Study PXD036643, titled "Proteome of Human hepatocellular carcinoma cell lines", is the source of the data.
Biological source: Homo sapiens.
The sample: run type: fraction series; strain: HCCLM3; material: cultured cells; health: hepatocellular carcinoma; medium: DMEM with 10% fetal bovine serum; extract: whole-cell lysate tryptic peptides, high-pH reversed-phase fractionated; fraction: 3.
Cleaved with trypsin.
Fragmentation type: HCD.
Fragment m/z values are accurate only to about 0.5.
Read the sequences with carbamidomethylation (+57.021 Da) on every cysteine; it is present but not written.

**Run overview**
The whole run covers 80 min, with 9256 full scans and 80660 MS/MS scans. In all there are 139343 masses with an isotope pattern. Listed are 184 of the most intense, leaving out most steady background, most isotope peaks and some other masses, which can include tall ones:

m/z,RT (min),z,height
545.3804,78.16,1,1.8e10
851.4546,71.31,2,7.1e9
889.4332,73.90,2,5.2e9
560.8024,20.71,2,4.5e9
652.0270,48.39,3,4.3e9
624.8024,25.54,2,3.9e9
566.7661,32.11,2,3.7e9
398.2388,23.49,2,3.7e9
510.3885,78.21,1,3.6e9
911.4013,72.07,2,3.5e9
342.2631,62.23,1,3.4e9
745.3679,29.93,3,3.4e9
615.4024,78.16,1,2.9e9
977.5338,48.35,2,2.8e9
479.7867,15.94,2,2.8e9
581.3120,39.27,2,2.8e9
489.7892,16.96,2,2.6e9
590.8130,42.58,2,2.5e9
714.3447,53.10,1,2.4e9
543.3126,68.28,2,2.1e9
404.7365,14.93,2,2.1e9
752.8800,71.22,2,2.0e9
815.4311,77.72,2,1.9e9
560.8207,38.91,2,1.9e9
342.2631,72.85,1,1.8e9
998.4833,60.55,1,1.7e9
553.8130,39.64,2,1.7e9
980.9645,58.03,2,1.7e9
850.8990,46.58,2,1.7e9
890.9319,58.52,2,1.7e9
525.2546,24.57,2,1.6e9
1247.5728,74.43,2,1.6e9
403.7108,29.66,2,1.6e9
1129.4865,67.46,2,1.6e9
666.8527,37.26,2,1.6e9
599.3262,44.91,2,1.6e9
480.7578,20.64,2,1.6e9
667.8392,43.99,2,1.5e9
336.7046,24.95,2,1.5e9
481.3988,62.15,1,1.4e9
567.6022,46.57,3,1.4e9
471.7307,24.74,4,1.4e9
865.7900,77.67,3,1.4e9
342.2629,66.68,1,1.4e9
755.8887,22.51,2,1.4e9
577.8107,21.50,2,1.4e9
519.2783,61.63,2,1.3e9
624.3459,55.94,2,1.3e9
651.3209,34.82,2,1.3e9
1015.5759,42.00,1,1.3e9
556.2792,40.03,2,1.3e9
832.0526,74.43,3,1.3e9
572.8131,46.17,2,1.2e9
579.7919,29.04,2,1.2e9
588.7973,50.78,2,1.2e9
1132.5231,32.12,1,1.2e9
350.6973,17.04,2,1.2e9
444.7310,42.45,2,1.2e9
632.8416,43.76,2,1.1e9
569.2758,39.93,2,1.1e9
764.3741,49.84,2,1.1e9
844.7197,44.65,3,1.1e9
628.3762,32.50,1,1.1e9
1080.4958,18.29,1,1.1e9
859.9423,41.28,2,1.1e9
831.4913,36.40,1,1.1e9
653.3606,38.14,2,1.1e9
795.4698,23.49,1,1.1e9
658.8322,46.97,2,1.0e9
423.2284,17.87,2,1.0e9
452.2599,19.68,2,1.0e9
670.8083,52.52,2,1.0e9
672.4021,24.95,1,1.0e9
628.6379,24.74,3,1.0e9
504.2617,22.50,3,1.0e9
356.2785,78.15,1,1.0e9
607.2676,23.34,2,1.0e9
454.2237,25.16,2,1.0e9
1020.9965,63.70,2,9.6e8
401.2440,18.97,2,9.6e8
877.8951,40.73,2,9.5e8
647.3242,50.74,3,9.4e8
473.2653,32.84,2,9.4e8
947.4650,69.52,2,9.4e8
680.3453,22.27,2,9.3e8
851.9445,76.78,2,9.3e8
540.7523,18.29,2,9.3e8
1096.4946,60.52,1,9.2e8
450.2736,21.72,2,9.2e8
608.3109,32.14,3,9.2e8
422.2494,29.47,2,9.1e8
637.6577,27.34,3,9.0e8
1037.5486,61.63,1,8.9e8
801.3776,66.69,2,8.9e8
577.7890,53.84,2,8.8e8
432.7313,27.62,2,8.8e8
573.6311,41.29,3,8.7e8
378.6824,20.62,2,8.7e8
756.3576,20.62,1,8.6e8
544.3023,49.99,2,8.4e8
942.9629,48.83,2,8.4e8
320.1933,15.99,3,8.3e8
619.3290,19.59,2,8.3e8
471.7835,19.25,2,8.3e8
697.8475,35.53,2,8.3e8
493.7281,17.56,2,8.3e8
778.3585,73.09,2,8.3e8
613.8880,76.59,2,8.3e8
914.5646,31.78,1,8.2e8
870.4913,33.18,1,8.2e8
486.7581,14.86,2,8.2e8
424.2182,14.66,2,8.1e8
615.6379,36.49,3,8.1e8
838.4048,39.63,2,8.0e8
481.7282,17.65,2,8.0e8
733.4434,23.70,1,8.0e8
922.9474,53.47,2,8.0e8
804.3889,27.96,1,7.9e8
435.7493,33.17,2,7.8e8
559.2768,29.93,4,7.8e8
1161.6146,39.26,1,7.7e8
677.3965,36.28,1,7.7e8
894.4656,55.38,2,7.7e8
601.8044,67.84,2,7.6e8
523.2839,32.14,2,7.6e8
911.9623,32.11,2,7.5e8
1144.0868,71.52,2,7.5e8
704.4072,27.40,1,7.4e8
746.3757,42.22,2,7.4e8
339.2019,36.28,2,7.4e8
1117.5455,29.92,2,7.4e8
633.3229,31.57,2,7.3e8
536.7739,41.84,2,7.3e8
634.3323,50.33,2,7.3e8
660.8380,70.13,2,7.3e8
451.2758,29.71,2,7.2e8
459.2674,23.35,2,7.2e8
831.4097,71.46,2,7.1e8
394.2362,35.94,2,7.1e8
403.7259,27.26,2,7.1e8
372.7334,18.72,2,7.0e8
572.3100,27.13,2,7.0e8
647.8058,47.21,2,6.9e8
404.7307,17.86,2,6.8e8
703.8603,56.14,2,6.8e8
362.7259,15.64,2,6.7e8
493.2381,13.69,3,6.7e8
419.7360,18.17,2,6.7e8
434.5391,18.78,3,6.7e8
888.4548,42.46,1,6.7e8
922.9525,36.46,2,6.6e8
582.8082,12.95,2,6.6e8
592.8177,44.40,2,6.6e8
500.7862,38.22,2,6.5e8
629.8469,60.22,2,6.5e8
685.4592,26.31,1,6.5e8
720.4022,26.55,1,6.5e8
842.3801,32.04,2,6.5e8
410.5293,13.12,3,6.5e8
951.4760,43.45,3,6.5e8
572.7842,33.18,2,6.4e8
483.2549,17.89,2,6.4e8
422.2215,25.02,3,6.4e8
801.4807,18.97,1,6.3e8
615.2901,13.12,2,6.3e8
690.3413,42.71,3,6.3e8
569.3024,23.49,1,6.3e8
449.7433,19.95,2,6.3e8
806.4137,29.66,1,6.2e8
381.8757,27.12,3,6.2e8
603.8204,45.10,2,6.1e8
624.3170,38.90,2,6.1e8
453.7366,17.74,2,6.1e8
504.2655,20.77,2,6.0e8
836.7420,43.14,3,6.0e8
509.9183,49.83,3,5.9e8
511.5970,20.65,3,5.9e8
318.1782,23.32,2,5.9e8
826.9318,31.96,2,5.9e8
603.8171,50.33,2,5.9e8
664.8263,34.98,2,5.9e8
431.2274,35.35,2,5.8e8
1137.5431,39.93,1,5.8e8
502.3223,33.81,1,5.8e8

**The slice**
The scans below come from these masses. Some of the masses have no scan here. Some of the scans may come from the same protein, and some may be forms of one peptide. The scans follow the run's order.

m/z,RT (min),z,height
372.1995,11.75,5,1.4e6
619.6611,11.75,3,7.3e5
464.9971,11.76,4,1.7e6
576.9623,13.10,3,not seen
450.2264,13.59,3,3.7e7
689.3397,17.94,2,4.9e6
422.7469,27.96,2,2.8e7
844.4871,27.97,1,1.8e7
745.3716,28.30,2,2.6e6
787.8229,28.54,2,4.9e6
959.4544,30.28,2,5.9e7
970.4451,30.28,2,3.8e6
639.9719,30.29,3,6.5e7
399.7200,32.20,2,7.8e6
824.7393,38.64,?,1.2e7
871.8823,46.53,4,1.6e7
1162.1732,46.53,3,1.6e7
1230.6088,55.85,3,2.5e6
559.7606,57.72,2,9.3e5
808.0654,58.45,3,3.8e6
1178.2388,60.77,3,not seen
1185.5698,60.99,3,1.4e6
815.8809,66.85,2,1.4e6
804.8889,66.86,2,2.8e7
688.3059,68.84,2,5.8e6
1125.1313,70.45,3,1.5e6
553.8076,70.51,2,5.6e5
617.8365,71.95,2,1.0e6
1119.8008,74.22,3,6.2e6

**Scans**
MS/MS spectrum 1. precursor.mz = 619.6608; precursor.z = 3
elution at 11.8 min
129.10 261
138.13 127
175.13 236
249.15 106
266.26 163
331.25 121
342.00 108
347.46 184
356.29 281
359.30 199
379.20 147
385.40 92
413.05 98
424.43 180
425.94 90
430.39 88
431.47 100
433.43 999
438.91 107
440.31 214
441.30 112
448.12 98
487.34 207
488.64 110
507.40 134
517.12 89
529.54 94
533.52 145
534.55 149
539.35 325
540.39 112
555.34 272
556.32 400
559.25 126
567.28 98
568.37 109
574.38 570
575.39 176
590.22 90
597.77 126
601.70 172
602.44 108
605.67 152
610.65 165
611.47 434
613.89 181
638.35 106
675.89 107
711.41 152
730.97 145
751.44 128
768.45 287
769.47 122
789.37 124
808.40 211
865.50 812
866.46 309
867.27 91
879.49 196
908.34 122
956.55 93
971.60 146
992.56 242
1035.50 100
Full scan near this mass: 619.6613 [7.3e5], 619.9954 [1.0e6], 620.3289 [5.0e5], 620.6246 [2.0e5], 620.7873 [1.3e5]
Peptide: KIHQEGDALPGHSKPSR
Reliability: high, 99%
From: Lysine-rich nucleolar protein 1 (KNOP1, Q1ED39)
Ions assigned:
ion	m/z
y1	175.13
y6++	356.29
y3	359.30
b3	379.20
y8++	433.43
b8++	440.31
y4	487.34
b4	507.40
y15+++	539.35
y5	574.38
y5 iso1	575.39
y12++	611.47
parent-H2O+++	613.89
y13++	675.89
y6	711.41
y7-NH3	751.44
y7	768.45
y7 iso1	769.47
b7 or y15++	808.40
y8	865.50
y8 iso1	866.46
b8	879.49
b9	992.56

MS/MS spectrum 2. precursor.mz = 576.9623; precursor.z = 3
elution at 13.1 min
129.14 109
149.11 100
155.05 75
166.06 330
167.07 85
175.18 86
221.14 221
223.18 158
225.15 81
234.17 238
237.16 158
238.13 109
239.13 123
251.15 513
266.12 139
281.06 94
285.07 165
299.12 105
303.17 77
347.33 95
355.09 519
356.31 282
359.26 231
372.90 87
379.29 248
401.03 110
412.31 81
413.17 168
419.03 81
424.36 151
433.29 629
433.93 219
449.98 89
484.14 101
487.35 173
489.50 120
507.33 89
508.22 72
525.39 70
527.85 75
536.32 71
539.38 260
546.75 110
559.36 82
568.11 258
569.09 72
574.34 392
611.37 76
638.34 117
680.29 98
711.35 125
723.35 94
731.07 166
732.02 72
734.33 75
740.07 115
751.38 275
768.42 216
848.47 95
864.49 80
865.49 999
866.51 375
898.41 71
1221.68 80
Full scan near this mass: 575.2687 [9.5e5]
Against scan 1, this peptide measures about 128.10 Da lighter. The peaks in common include scan 1's y4, y5, y6, y7, y8, y8++, y12++ and y15+++. Shifted by that mass: scan 1's b3 to 251.15 (b2 here), b4 to 379.29 (b3 here), b8 to 751.38 (b7 here), b9 to 864.49 (b8 here).
Peptide: IHQEGDALPGHSKPSR
Reliability: high, 99%
From: Lysine-rich nucleolar protein 1 (KNOP1, Q1ED39)
Ions assigned:
ion	m/z
y1	175.18
a2	223.18
b2	251.15
y3	359.26
b3	379.29
y8++	433.29
y4	487.35
y10++	525.39
y15+++	539.38
y5	574.34
y12++	611.37
b6	680.29
y6	711.35
a7	723.35
y14-H2O++	731.07
y14++	740.07
b7	751.38
y7	768.42
y8-NH3	848.47
b8	864.49
y8	865.49
y8 iso1	866.51
y12	1221.68

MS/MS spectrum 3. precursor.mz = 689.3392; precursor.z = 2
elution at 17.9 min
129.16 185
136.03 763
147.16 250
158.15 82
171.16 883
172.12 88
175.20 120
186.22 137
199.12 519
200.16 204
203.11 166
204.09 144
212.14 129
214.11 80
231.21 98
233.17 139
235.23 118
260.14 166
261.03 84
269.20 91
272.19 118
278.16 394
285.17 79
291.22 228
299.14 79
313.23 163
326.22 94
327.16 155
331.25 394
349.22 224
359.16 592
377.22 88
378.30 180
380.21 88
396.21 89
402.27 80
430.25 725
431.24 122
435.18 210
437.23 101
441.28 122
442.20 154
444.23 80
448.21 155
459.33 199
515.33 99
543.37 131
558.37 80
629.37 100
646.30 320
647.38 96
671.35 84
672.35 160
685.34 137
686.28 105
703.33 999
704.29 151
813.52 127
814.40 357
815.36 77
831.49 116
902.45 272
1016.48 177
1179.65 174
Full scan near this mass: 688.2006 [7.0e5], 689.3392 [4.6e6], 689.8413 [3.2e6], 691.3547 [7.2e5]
Peptide: VVYNAQGPNGSSGK
Reliability: high, 99%
From: Ras-related protein Rab-27B (RAB27B, O00194)
Ions assigned:
ion	m/z
y1-H2O	129.16
Y immonium	136.03
y1	147.16
a2	171.16
y2-H2O	186.22
b2	199.12
y3	291.22
y4	378.30
y5	435.18
a4	448.21
b4-NH3	459.33
y7	646.30
y8-H2O	685.34
y8	703.33
y8 iso1	704.29
y9-NH3	814.40
y9-NH3 iso1	815.36
y9	831.49
y10	902.45
y11	1016.48
y12	1179.65

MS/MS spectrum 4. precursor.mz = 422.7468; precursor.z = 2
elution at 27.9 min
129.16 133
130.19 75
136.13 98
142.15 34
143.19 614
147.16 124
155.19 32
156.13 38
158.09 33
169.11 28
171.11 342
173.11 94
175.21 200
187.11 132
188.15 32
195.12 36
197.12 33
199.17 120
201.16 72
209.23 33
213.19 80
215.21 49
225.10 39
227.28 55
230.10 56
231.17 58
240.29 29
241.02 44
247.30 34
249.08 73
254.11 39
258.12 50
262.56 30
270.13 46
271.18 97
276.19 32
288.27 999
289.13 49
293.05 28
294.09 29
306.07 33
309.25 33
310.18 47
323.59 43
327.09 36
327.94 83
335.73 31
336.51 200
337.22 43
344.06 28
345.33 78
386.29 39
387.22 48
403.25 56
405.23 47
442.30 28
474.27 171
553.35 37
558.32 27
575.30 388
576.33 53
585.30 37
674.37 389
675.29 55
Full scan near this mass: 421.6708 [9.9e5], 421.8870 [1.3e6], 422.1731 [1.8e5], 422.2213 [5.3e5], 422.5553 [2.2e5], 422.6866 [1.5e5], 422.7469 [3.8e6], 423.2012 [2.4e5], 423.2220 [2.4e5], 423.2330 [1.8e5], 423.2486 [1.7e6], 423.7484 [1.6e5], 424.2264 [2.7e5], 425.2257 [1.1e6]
Peptide: AVVTADLR
Reliability: high, 99%
From: Electron transfer flavoprotein subunit beta (ETFB, P38117)
Ions assigned:
ion	m/z
a2	143.19
y1-NH3	158.09
b2	171.11
y1	175.21
b3	270.13
y2-NH3	271.18
y2 or y5++	288.27
y3	403.25
b5	442.30
y4	474.27
y5-NH3	558.32
y5	575.30
y5 iso1	576.33
y6	674.37
y6 iso1	675.29

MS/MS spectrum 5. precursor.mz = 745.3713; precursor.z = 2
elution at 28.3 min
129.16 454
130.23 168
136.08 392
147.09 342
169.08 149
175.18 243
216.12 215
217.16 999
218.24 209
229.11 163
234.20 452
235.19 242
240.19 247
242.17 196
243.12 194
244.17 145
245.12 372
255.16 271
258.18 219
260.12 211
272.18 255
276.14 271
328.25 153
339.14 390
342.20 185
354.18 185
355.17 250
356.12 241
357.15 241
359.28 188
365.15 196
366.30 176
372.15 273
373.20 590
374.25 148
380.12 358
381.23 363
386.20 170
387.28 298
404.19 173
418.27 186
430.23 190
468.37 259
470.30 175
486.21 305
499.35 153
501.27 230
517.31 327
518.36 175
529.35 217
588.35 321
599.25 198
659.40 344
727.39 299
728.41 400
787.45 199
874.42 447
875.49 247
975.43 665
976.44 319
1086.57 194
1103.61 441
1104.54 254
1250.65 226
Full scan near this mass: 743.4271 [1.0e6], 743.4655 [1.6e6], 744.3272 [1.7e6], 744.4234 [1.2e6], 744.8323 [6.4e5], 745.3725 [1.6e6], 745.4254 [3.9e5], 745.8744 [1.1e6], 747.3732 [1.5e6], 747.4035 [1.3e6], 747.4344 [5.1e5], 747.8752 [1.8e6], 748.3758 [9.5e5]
Peptide: AAPFQTSQASASAPR
Reliability: high, 99%
From: E1A-binding protein p400 (EP400, Q96L91)
Ions assigned:
ion	m/z
y1	175.18
b3	240.19
y2-NH3	255.16
y2	272.18
a4	359.28
b4	387.28
y4	430.23
y5	501.27
y6	588.35
b6-NH3	599.25
y7	659.40
y8	787.45
y9	874.42
y9 iso1	875.49
y10	975.43
y10 iso1	976.44
y11-NH3	1086.57
y11	1103.61
y11 iso1	1104.54
y12	1250.65

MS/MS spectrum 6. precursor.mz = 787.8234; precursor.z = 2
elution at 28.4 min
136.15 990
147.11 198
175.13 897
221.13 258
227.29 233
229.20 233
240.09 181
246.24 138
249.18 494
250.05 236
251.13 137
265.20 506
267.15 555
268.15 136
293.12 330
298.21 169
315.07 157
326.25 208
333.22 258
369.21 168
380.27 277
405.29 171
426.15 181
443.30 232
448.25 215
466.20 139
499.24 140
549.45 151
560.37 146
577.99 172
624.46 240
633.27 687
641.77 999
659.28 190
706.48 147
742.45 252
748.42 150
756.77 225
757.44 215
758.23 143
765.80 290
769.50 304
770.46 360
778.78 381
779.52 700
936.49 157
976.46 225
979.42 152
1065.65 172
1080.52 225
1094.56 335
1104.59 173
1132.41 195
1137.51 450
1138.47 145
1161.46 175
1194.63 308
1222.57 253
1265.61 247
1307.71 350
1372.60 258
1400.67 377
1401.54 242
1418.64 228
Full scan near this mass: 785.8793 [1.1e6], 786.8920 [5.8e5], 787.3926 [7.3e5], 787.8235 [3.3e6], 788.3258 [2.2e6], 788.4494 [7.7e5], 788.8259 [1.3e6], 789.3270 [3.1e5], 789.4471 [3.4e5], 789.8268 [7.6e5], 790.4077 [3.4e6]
Peptide: not identified

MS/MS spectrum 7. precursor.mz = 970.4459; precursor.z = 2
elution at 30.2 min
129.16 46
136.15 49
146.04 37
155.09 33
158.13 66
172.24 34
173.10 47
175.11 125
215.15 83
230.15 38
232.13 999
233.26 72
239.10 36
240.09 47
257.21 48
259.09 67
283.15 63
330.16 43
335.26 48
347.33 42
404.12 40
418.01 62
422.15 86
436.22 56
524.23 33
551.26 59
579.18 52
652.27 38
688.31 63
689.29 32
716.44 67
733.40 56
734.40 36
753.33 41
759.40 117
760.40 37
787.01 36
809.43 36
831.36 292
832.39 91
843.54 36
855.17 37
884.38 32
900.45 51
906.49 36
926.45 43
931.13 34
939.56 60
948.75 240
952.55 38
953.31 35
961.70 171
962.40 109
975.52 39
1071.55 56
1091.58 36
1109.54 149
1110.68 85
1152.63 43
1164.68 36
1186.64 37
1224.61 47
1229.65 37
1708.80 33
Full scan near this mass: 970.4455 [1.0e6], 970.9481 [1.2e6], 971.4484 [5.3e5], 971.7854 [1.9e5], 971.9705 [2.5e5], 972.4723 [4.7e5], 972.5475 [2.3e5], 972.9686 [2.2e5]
Peptide: no reliable match

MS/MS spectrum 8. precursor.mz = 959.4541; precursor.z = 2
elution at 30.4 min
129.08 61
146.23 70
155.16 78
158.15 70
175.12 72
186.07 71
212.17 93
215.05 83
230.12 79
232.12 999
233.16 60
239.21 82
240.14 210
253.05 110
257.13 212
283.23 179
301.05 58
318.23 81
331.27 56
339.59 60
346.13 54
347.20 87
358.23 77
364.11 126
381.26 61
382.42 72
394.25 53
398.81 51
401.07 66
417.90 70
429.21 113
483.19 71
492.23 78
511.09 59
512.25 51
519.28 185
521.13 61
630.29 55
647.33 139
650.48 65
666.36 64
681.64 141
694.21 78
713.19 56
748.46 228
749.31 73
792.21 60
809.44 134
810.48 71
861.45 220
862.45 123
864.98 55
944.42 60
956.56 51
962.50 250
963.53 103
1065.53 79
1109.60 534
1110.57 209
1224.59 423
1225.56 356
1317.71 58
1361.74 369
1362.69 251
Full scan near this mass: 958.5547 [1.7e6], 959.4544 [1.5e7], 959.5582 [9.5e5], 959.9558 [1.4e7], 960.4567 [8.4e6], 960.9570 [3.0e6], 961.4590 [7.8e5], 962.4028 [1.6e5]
Peptide: ATQQQHDFTLTQTADGR
Reliability: high, 99%
From: DNA-dependent protein kinase catalytic subunit (PRKDC, P78527)
Ions assigned:
ion	m/z
b2-H2O	155.16
y1-NH3	158.15
y1	175.12
y2-NH3	215.05
y2	232.12
b3-H2O	283.23
b3	301.05
y3	347.20
b4	429.21
y5	519.28
y6-NH3	630.29
y6	647.33
a6	666.36
y12++	681.64
b6	694.21
y7	748.46
y7 iso1	749.31
b7-NH3	792.21
b7 or y14++	809.44
y8	861.45
y8 iso1	862.45
y9-H2O	944.42
b8	956.56
y9	962.50
y9 iso1	963.53
y10	1109.60
y10 iso1	1110.57
y11	1224.59
y11 iso1	1225.56
y12	1361.74
y12 iso1	1362.69

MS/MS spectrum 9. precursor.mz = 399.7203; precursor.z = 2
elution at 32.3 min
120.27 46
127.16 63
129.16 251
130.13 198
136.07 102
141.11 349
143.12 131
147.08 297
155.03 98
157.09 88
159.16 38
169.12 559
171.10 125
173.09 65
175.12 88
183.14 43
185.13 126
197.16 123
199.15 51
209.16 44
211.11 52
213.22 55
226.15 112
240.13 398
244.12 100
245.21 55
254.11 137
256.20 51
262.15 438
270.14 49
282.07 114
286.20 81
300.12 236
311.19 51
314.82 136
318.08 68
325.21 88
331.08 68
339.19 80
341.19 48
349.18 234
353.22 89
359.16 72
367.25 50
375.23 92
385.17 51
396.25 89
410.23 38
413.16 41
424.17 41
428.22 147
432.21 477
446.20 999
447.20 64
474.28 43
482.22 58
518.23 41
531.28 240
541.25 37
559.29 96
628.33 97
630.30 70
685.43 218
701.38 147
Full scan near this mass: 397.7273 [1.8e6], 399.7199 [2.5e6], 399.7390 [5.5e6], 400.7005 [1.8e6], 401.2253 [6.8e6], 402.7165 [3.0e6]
Peptide: PAALPSDK
Reliability: high, 99%
From: Sterol 26-hydroxylase, mitochondrial (CYP27A1, Q02318)
Ions assigned:
ion	m/z
y1-H2O	129.16
a2	141.11
y1	147.08
b2	169.12
b3	240.13
y2-H2O	244.12
y2	262.15
a4	325.21
y3-H2O	331.08
y3	349.18
b4	353.22
y4-H2O	428.22
b5-H2O	432.21
y4	446.20
y4 iso1	447.20
y5-H2O	541.25
y5	559.29
y6	630.30
y7	701.38

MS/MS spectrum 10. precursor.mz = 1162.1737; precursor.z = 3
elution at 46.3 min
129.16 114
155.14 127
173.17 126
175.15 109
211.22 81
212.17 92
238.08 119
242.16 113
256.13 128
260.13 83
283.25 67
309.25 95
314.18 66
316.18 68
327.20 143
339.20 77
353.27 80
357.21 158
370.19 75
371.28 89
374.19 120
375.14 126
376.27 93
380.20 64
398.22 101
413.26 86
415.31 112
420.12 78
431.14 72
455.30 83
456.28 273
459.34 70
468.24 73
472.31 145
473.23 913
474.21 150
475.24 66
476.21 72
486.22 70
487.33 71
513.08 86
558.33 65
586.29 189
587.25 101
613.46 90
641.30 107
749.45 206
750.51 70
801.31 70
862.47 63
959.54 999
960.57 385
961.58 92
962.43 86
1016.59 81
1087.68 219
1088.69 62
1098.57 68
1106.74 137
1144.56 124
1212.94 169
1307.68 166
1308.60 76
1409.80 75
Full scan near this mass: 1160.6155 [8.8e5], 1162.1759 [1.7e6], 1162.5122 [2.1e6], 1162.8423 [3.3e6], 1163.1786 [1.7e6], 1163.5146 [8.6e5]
Peptide: DGSDEPGTAACPN(deam)GSFHCTNTGYKPLYIPSNR
Reliability: medium, 80%
From: Glucosidase 2 subunit beta (PRKCSH, P14314), if the peptide is right
Ions assigned:
ion	m/z
b2-H2O	155.14
b2	173.17
y1	175.15
b3-H2O	242.16
b3	260.13
b4-H2O	357.21
b4	375.14
b8++	380.20
y4-H2O	455.30
y4-NH3	456.28
y4	473.23
y4 iso1	474.21
a5	476.21
b5-H2O	486.22
y5	586.29
y6	749.45
y6 iso1	750.51
y7	862.47
y8	959.54
y8 iso1	960.57
y9	1087.68
y9 iso1	1088.69
y19++	1106.74
y21++	1212.94
y11	1307.68
y11 iso1	1308.60

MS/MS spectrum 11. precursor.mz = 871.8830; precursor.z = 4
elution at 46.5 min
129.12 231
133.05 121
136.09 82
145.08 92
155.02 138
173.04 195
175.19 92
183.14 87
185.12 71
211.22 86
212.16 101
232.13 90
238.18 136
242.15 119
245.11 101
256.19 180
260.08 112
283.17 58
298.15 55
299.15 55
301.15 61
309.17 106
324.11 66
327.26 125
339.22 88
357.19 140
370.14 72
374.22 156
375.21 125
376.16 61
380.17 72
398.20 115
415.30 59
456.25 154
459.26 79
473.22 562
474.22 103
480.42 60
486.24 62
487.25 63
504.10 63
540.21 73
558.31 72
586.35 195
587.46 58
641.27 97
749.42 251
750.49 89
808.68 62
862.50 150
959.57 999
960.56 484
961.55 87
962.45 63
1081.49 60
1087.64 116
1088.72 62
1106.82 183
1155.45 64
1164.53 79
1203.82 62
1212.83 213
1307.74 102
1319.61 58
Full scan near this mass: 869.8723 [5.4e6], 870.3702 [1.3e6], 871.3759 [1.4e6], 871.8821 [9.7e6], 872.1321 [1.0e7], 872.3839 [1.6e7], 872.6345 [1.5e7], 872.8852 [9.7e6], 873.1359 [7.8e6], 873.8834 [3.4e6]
Peptide: DGSDEPGTAACPN(deam)GSFHCTNTGYKPLYIPSNR
Reliability: medium, 70%
Also possible: DGSDEPGTAACPNGSFHCTN(deam)TGYKPLYIPSNR [very low, 25%]
The fragments leave the site open.
From: Glucosidase 2 subunit beta (PRKCSH, P14314)
Ions assigned, assuming the first:
ion	m/z
Y immonium	136.09
a2 or y2++	145.08
b2-H2O	155.02
b2	173.04
y1	175.19
a3	232.13
b3-H2O	242.15
b3	260.08
b6++	301.15
b4-H2O	357.19
b8++	380.17
y4-NH3	456.25
y4	473.22
y4 iso1	474.22
y8++	480.42
b5-H2O	486.24
b5	504.10
y5	586.35
y5 iso1	587.46
y16+++ or b7-NH3	641.27
y6	749.42
y6 iso1	750.49
y7	862.50
y8	959.57
y8 iso1	960.56
y9	1087.64
y9 iso1	1088.72
y19++	1106.82
y20++	1164.53
y21++	1212.83
y11	1307.74

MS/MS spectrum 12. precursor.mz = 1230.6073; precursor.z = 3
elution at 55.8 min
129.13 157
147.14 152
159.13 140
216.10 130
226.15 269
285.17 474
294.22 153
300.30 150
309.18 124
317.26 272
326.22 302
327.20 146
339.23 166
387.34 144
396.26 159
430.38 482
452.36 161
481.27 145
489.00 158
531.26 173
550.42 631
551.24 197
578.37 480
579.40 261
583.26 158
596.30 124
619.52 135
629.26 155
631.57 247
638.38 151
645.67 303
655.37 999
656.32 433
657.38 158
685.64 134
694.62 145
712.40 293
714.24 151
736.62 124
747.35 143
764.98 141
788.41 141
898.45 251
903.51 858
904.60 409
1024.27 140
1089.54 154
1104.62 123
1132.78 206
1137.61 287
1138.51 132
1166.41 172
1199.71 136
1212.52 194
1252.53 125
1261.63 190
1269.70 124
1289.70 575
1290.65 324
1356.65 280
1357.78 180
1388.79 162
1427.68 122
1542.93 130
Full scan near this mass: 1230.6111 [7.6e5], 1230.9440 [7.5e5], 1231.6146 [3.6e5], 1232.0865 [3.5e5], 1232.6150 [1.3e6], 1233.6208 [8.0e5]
Peptide: RKPPVPLDWAEVQSQGEETNASDQQNEPQLGLK via the M+1 peak
Reliability: medium, 70%
Also possible: RKPPVPLDWAEVQSQGEETN(deam)ASDQQNEPQLGLK [very low, 15%]
From: SUMO-activating enzyme subunit 2 (UBA2, Q9UBT2)
Ions assigned, assuming the first:
ion	m/z
a1	129.13
y1	147.14
b2	285.17
y3	317.26
y4	430.38
b8++	452.36
b5	578.37
y6-NH3	638.38
b11++	645.67
y6	655.37
y6 iso1	656.32
b7	788.41
y8	898.45
b8	903.51
b8 iso1	904.60
b18++	1024.27
b9	1089.54
y10-NH3	1137.61
y10-NH3 iso1	1138.51
a11	1261.63
y11	1269.70
b11	1289.70
b11 iso1	1290.65
y12	1356.65
y12 iso1	1357.78
b12	1388.79
y13	1427.68

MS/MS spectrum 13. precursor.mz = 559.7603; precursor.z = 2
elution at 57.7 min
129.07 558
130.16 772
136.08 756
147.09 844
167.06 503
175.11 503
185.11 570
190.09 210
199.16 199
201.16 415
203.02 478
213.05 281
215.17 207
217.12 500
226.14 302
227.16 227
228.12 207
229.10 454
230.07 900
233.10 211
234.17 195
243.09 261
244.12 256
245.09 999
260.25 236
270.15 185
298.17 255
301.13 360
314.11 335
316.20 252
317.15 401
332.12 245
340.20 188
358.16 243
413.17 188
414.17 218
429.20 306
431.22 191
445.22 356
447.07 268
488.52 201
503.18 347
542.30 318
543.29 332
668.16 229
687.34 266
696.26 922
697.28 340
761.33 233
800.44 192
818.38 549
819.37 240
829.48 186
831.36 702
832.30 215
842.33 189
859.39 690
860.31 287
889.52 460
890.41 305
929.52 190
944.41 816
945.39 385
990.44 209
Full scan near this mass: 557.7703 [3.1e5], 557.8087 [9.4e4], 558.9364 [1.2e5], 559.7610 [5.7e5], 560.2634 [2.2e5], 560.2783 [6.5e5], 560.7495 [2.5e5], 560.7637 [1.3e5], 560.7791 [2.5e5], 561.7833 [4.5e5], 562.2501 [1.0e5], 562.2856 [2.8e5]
Peptide: DNAMLEYLK and a sodium ion in place of a proton (+21.982 Da), position not fixed by the fragments
Reliability: fairly high, 90%
From: Ezrin (EZR, P15311)
Ions assigned:
ion	m/z
y1-H2O	129.07
Y immonium	136.08
y1	147.09
b2-NH3	213.05
b2	230.07
y2-NH3	243.09
y2	260.25
b3	301.13
b4-H2O	414.17
y7++	445.22
y5	687.34
b6	696.26
b6 iso1	697.28
y6-H2O	800.44
y6	818.38
y6 iso1	819.37
b7-NH3	842.33
b7	859.39
b7 iso1	860.31
y7	889.52
y7 iso1	890.41

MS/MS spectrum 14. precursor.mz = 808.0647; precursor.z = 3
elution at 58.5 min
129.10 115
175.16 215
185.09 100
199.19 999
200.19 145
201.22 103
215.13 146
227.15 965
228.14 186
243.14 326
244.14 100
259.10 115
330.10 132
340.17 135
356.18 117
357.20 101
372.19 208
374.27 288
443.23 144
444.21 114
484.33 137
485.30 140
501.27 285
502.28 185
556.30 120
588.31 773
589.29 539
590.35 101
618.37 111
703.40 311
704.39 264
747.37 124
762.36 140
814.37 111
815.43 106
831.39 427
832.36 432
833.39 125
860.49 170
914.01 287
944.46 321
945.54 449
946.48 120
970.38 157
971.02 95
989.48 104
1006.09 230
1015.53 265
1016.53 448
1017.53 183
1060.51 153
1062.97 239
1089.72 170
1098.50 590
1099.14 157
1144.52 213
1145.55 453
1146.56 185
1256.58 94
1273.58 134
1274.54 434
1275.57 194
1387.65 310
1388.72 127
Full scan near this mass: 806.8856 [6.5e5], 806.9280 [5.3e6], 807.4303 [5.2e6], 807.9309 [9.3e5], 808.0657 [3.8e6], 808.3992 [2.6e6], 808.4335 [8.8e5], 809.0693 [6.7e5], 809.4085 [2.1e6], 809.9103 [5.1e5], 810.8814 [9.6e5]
Peptide: IIANALSSEPACLAEIEEDKAR with a sodium ion in place of a proton (+21.982 Da); the site is not settled
Reliability: fairly high, 90%
From: DNA-dependent protein kinase catalytic subunit (PRKDC, P78527)
Ions assigned:
ion	m/z
y1	175.16
a2	199.19
b2	227.15
y3-H2O	356.18
y3	374.27
y5	618.37
y6	747.37
y7	860.49
y16++	914.01
y17++	970.38
y8	989.48
y18++	1006.09
y9	1060.51
y19++	1062.97
y20++	1098.50

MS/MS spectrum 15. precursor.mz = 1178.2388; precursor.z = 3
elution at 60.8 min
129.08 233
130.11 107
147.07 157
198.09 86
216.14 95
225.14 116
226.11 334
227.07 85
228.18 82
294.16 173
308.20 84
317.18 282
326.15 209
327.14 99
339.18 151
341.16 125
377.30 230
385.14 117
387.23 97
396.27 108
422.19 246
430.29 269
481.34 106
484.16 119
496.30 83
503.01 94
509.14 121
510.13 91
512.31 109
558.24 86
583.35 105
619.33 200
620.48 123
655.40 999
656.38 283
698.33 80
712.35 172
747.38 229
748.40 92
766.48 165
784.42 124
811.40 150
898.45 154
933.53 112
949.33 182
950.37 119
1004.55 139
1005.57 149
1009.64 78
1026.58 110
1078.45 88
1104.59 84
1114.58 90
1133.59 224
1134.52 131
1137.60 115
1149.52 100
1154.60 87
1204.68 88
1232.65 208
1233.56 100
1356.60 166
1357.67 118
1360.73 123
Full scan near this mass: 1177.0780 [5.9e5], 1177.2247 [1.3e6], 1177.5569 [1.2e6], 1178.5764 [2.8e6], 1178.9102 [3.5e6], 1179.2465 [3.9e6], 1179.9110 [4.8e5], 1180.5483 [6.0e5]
Peptide: KPPVPLDWAEVQSQGEETNASDQQNEPQLGLK
Reliability: high, 99%
From: SUMO-activating enzyme subunit 2 (UBA2, Q9UBT2)
Ions assigned:
ion	m/z
y1-H2O	129.08
y1	147.07
a2	198.09
b2	226.11
y3	317.18
b4	422.19
y4	430.29
b9++	503.01
y5	558.24
y6	655.40
y6 iso1	656.38
b7	747.38
b7 iso1	748.40
y7	784.42
y8	898.45
b8	933.53
b9	1004.55
y9-NH3	1009.64
y9	1026.58
b10	1133.59
b10 iso1	1134.52
y10-NH3	1137.60
y10	1154.60
a11	1204.68
b11	1232.65
b11 iso1	1233.56
y12	1356.60
y12 iso1	1357.67
b12	1360.73

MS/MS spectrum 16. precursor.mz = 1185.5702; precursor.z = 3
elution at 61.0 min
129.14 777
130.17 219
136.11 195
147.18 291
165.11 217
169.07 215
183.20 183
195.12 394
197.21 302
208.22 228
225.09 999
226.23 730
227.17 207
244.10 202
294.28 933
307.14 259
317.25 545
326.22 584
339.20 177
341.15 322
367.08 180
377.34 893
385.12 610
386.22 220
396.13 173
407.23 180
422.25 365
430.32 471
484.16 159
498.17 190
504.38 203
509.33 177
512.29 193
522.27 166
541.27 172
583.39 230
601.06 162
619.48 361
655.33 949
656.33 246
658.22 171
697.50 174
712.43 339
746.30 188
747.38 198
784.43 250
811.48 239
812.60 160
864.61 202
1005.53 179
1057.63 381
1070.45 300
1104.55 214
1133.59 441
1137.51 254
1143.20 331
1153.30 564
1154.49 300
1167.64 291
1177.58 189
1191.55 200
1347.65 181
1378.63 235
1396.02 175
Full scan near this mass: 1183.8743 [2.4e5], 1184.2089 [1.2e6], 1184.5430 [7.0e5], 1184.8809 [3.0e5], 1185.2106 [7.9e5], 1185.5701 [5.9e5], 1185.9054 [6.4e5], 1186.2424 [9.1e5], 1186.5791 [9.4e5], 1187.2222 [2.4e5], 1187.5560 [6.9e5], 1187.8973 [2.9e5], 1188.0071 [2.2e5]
Peptide: KPPVPLDWAEVQSQGEETNASDQQNEPQLGLK, carrying a sodium ion in place of a proton (+21.982 Da) at an undetermined site
Reliability: low, 40%
From: SUMO-activating enzyme subunit 2 (UBA2, Q9UBT2), if the peptide is right
Ions assigned:
ion	m/z
y1-H2O	129.14
y1	147.18
b2-H2O	208.22
y3	317.25
b4	422.25
y4	430.32
y5-NH3	541.27
y6	655.33
y6 iso1	656.33
b7	747.38
y7	784.43
b10	1133.59
y12	1378.63

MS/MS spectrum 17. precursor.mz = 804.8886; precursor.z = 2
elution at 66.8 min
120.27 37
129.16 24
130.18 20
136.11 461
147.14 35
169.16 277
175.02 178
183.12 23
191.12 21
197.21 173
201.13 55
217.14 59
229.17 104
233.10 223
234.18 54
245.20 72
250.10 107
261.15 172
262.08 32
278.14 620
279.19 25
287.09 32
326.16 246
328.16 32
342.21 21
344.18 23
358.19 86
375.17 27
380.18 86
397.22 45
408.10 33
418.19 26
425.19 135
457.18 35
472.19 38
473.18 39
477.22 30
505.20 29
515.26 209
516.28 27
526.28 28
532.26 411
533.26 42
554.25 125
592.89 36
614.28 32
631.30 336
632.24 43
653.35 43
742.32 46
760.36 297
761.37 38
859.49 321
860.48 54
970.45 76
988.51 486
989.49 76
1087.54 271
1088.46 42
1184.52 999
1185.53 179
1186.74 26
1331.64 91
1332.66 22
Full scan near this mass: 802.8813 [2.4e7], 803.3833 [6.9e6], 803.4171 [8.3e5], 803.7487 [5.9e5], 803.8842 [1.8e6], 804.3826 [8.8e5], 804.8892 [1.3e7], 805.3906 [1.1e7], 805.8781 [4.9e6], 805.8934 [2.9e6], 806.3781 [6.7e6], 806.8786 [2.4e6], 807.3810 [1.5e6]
Peptide: YNFPVEVEVPMER
Reliability: high, 99%
From: DNA-dependent protein kinase catalytic subunit (PRKDC, P78527)
Ions assigned:
ion	m/z
y1	175.02
a2	250.10
b2-NH3	261.15
b2	278.14
y2-NH3	287.09
a3	397.22
b3-NH3	408.10
y3-NH3	418.19
b3	425.19
b4-NH3	505.20
y4-NH3	515.26
y4-NH3 iso1	516.28
y4	532.26
y4 iso1	533.26
y10++	592.89
y5-NH3	614.28
y5	631.30
y5 iso1	632.24
y6-H2O	742.32
y6	760.36
y6 iso1	761.37
y7	859.49
y7 iso1	860.48
y8-H2O	970.45
y8	988.51
y8 iso1	989.49
y9	1087.54
y9 iso1	1088.46
y10	1184.52
y10 iso1	1185.53
y11	1331.64
y11 iso1	1332.66

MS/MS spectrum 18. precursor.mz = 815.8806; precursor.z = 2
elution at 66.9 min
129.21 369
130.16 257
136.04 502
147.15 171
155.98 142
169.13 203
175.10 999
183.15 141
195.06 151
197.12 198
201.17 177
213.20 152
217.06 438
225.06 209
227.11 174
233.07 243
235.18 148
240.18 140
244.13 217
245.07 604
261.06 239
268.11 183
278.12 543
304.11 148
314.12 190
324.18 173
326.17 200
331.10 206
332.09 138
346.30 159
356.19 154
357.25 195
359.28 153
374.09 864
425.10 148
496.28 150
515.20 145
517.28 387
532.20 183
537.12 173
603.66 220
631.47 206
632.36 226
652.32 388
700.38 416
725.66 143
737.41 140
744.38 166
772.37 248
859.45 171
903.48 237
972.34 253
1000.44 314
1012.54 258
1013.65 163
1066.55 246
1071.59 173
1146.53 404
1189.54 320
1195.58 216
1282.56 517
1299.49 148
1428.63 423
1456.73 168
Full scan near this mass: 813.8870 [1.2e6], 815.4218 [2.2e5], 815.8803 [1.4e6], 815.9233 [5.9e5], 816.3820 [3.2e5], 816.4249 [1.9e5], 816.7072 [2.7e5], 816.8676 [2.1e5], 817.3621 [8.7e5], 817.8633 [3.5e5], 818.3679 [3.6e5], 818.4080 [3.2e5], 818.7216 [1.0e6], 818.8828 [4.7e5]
Compared with scan 17, the neutral mass is about 21.98 Da heavier. Recurring here: scan 17's b2, b3, y1, y4, y5 and y7.
Peptide: YNFPVEVEVPMER plus a sodium ion in place of a proton (+21.982 Da), site not determined
Reliability: fairly high, 90%
From: DNA-dependent protein kinase catalytic subunit (PRKDC, P78527)
Ions assigned:
ion	m/z
y1	175.10
b2-NH3	261.06
b2	278.12
y2	304.11
b3	425.10
y4-NH3	515.20
y4	532.20
y5	631.47
a6	744.38
b6	772.37
y7	859.45
b8	1000.44
b12	1456.73

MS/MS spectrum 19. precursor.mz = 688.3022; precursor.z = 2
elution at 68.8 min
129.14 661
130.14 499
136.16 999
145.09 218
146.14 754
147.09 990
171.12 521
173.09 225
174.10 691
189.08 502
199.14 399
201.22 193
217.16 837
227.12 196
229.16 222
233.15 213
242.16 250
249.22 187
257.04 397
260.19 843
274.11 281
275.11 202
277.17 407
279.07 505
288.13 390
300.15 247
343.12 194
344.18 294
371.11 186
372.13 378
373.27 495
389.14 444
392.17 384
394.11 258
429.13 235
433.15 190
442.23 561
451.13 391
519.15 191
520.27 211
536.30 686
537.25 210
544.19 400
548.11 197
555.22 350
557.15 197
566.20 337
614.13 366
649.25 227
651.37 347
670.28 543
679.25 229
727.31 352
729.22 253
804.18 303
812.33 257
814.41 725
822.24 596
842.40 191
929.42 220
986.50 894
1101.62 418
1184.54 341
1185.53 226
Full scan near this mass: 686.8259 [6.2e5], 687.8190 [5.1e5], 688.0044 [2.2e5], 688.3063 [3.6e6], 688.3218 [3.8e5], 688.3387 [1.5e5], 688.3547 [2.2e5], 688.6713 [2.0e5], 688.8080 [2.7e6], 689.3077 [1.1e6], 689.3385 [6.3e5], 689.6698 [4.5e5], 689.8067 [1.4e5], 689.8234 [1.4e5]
Peptide: (ac)-MTDGDYDYLIK
Reliability: fairly high, 90%
From: Ras-related protein Rab-27B (RAB27B, O00194)
Ions assigned:
ion	m/z
y1-H2O	129.14
Y immonium	136.16
a1	146.14
y1	147.09
b1	174.10
y2-H2O	242.16
b2-H2O	257.04
y2	260.19
b2	275.11
b3-H2O	372.13
y3	373.27
b4-H2O	429.13
y4	536.30
y4 iso1	537.25
b5-H2O	544.19
y5	651.37
parent-H2O++	679.25
y6	814.41
b7-H2O	822.24
y7	929.42
y8	986.50
y9	1101.62

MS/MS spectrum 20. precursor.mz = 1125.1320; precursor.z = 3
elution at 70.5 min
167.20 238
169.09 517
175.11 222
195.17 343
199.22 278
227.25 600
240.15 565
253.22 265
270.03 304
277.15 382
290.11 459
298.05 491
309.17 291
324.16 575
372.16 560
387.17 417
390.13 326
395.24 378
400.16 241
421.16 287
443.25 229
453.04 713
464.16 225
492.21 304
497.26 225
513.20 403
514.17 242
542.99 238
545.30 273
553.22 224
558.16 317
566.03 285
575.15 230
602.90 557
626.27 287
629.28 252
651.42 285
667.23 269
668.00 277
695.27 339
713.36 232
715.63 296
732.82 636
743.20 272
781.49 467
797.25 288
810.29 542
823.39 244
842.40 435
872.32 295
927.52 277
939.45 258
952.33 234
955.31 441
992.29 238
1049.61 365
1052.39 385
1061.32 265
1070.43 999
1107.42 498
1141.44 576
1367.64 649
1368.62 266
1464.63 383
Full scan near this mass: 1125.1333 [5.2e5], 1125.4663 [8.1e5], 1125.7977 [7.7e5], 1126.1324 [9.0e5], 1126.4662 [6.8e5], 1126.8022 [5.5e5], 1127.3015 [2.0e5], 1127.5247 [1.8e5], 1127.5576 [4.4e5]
Peptide: CEYLM(ox)ELMTPAACPEPPPEAPTEDDHDEL
Reliability: high, 98%
From: Glucosidase 2 subunit beta (PRKCSH, P14314)
Ions assigned:
ion	m/z
b2	290.11
y6++	372.16
b3	453.04
y4	513.20
b5-H2O	695.27
b5	713.36
y13++	732.82
y6	743.20
y14++	781.49
b14++ or b6	842.40
y7	872.32
b7 or b16++	955.31
b18++	1052.39
y9	1070.43
y10	1141.44
y12	1367.64
y12 iso1	1368.62
y13	1464.63

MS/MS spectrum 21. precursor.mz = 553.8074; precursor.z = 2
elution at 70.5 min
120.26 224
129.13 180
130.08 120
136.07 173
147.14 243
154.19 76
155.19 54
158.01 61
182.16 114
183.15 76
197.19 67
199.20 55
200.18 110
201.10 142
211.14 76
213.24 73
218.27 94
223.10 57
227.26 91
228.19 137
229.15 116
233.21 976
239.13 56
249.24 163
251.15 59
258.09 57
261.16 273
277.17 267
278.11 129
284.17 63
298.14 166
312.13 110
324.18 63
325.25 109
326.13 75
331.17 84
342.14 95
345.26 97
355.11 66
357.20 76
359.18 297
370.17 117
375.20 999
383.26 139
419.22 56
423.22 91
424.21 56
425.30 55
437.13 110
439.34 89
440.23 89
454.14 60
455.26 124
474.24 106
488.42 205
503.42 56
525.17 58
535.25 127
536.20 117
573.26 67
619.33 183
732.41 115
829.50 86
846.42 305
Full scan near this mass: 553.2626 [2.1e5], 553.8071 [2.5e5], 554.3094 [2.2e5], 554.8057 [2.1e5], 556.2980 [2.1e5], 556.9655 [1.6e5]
Peptide: FINLMLPMK
Reliability: high, 99%
From: DNA-dependent protein kinase catalytic subunit (PRKDC, P78527)
Ions assigned:
ion	m/z
y1-H2O	129.13
y1	147.14
a2	233.21
b2	261.16
y2	278.11
y3 or b3	375.20
y4 or b4	488.42
y5 or b5	619.33
y6 or b6	732.41
b7	829.50
y7	846.42

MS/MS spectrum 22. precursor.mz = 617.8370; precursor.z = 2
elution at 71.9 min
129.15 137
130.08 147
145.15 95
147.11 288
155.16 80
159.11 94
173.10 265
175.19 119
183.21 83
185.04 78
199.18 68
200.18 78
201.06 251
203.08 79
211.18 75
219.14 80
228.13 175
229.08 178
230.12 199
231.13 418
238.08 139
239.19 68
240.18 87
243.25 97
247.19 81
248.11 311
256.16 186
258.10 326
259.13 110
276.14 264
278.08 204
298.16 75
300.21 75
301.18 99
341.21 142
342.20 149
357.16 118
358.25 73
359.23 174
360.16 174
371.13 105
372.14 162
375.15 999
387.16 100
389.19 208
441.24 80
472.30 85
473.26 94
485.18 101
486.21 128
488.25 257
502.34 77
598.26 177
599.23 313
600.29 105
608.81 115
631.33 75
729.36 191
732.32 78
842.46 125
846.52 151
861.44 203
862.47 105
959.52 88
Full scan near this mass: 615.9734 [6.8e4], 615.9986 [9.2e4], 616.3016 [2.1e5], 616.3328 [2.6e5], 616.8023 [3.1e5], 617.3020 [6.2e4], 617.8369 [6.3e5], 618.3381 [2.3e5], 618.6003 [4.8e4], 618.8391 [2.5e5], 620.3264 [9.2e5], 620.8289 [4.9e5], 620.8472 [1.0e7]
Compared with scan 21, the neutral mass is about 128.06 Da heavier. Shared peaks include that scan's y1, y2 and y7. Shifted by that mass: scan 21's b2 to 389.19 (b3 here).
Peptide: QFINLMLPMK
Reliability: high, 99%
From: DNA-dependent protein kinase catalytic subunit (PRKDC, P78527)
Ions assigned:
ion	m/z
y1-H2O	129.15
y1-NH3	130.08
y1	147.11
a2	248.11
b2-H2O	258.10
b2	276.14
y2	278.08
y3-H2O	357.16
b3-H2O	371.13
b3-NH3	372.14
y3	375.15
b3	389.19
b4-H2O	485.18
b4-NH3	486.21
y4	488.25
b5-H2O	598.26
b5-NH3	599.23
b5-NH3 iso1	600.29
parent-H2O++	608.81
b6-H2O	729.36
y6	732.32
b7-H2O	842.46
y7	846.52
y8	959.52

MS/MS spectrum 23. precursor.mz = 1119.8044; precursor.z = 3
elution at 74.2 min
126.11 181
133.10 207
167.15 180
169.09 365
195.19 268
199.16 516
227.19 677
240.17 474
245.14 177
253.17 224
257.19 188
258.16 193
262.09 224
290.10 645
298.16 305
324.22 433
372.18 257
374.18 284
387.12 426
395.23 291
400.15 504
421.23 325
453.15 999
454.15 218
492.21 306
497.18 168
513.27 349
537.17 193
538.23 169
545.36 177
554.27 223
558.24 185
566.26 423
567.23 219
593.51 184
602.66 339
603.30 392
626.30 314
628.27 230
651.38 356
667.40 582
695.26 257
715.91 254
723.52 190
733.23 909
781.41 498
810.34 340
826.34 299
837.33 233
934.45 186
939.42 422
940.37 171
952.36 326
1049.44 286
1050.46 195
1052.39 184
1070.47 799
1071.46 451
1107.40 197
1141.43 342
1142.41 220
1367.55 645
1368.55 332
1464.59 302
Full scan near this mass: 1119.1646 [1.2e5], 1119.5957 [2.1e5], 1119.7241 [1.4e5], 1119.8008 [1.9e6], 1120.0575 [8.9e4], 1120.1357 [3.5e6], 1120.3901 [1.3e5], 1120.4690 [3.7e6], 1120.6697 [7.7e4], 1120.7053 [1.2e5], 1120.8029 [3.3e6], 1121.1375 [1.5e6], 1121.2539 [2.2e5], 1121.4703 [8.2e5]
Against scan 20, the neutral mass is about 15.98 Da lighter. The peaks in common include that scan's b2, b3, y4, y6++, y10, y12, y13 and y14++.
Peptide: CEYLMELMTPAACPEPPPEAPTEDDHDEL
Reliability: fairly high, 90%
From: Glucosidase 2 subunit beta (PRKCSH, P14314)
Ions assigned:
ion	m/z
a1	133.10
y4++	257.19
a2	262.09
b2	290.10
y6++	372.18
b3	453.15
b3 iso1	454.15
y4	513.27
b4	566.26
y5	628.27
y14++	781.41
b6	826.34
b7	939.42
b7 iso1	940.37
y9-H2O or b8-H2O	1052.39
y9 or b8	1070.47
y10	1141.43
y10 iso1	1142.41
y12	1367.55
y12 iso1	1368.55
y13	1464.59

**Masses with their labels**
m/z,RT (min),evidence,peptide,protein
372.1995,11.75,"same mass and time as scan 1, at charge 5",KIHQEGDALPGHSKPSR,KNOP1
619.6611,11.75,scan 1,KIHQEGDALPGHSKPSR,KNOP1
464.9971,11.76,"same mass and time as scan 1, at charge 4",KIHQEGDALPGHSKPSR,KNOP1
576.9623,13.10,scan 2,IHQEGDALPGHSKPSR,KNOP1
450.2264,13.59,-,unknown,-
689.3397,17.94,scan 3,VVYNAQGPNGSSGK,RAB27B
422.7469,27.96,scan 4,AVVTADLR,ETFB
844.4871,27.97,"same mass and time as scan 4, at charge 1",AVVTADLR,ETFB
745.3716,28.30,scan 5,AAPFQTSQASASAPR,EP400
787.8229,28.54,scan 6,unknown,-
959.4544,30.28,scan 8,ATQQQHDFTLTQTADGR,PRKDC
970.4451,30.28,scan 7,unknown,-
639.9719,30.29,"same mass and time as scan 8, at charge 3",ATQQQHDFTLTQTADGR,PRKDC
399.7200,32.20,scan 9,PAALPSDK,CYP27A1
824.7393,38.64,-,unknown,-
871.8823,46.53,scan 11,DGSDEPGTAACPN(deam)GSFHCTNTGYKPLYIPSNR (site uncertain),PRKCSH
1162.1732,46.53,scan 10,DGSDEPGTAACPN(deam)GSFHCTNTGYKPLYIPSNR (uncertain),"PRKCSH, if the peptide is right"
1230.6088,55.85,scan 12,RKPPVPLDWAEVQSQGEETNASDQQNEPQLGLK via the M+1 peak (modification uncertain),UBA2
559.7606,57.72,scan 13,DNAMLEYLK + a sodium ion in place of a proton (+21.982 Da) (site open),EZR
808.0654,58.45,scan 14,"IIANALSSEPACLAEIEEDKAR plus a sodium ion in place of a proton (+21.982 Da), site not determined",PRKDC
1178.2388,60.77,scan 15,KPPVPLDWAEVQSQGEETNASDQQNEPQLGLK,UBA2
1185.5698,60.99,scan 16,"KPPVPLDWAEVQSQGEETNASDQQNEPQLGLK, carrying a sodium ion in place of a proton (+21.982 Da) at an undetermined site (only a guess)","UBA2, if the peptide is right"
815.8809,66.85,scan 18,"YNFPVEVEVPMER plus a sodium ion in place of a proton (+21.982 Da), site not determined",PRKDC
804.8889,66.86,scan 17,YNFPVEVEVPMER,PRKDC
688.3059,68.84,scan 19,(ac)-MTDGDYDYLIK,RAB27B
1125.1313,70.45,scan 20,CEYLM(ox)ELMTPAACPEPPPEAPTEDDHDEL,PRKCSH
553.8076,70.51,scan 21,FINLMLPMK,PRKDC
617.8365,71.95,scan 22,QFINLMLPMK,PRKDC
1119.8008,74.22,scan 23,CEYLMELMTPAACPEPPPEAPTEDDHDEL,PRKCSH

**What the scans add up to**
- Scans 1 and 2: 2 peptides of Lysine-rich nucleolar protein 1 (KNOP1, Q1ED39). These scans cover residues 217-233 of its 458 residues.
- Scans 3 and 19: 2 peptides of Ras-related protein Rab-27B (RAB27B, O00194). These scans cover residues 1-11 and 51-64 of its 218 residues.
- Scans 8, 14, 17, 18, 21 and 22: 5 peptides of DNA-dependent protein kinase catalytic subunit (PRKDC, P78527). These scans cover residues 1988-2000, 2637-2653, 3336-3357 and 3966-3975 of its 4128 residues.
- Scans 11, 20 and 23: 2 peptides of Glucosidase 2 subunit beta (PRKCSH, P14314). These scans cover residues 60-91 and 500-528 of its 528 residues. Scan 10 may belong here too.
- Scans 12 and 15: 2 peptides of SUMO-activating enzyme subunit 2 (UBA2, Q9UBT2). These scans cover residues 276-308 of its 640 residues. Scan 16 may belong here too.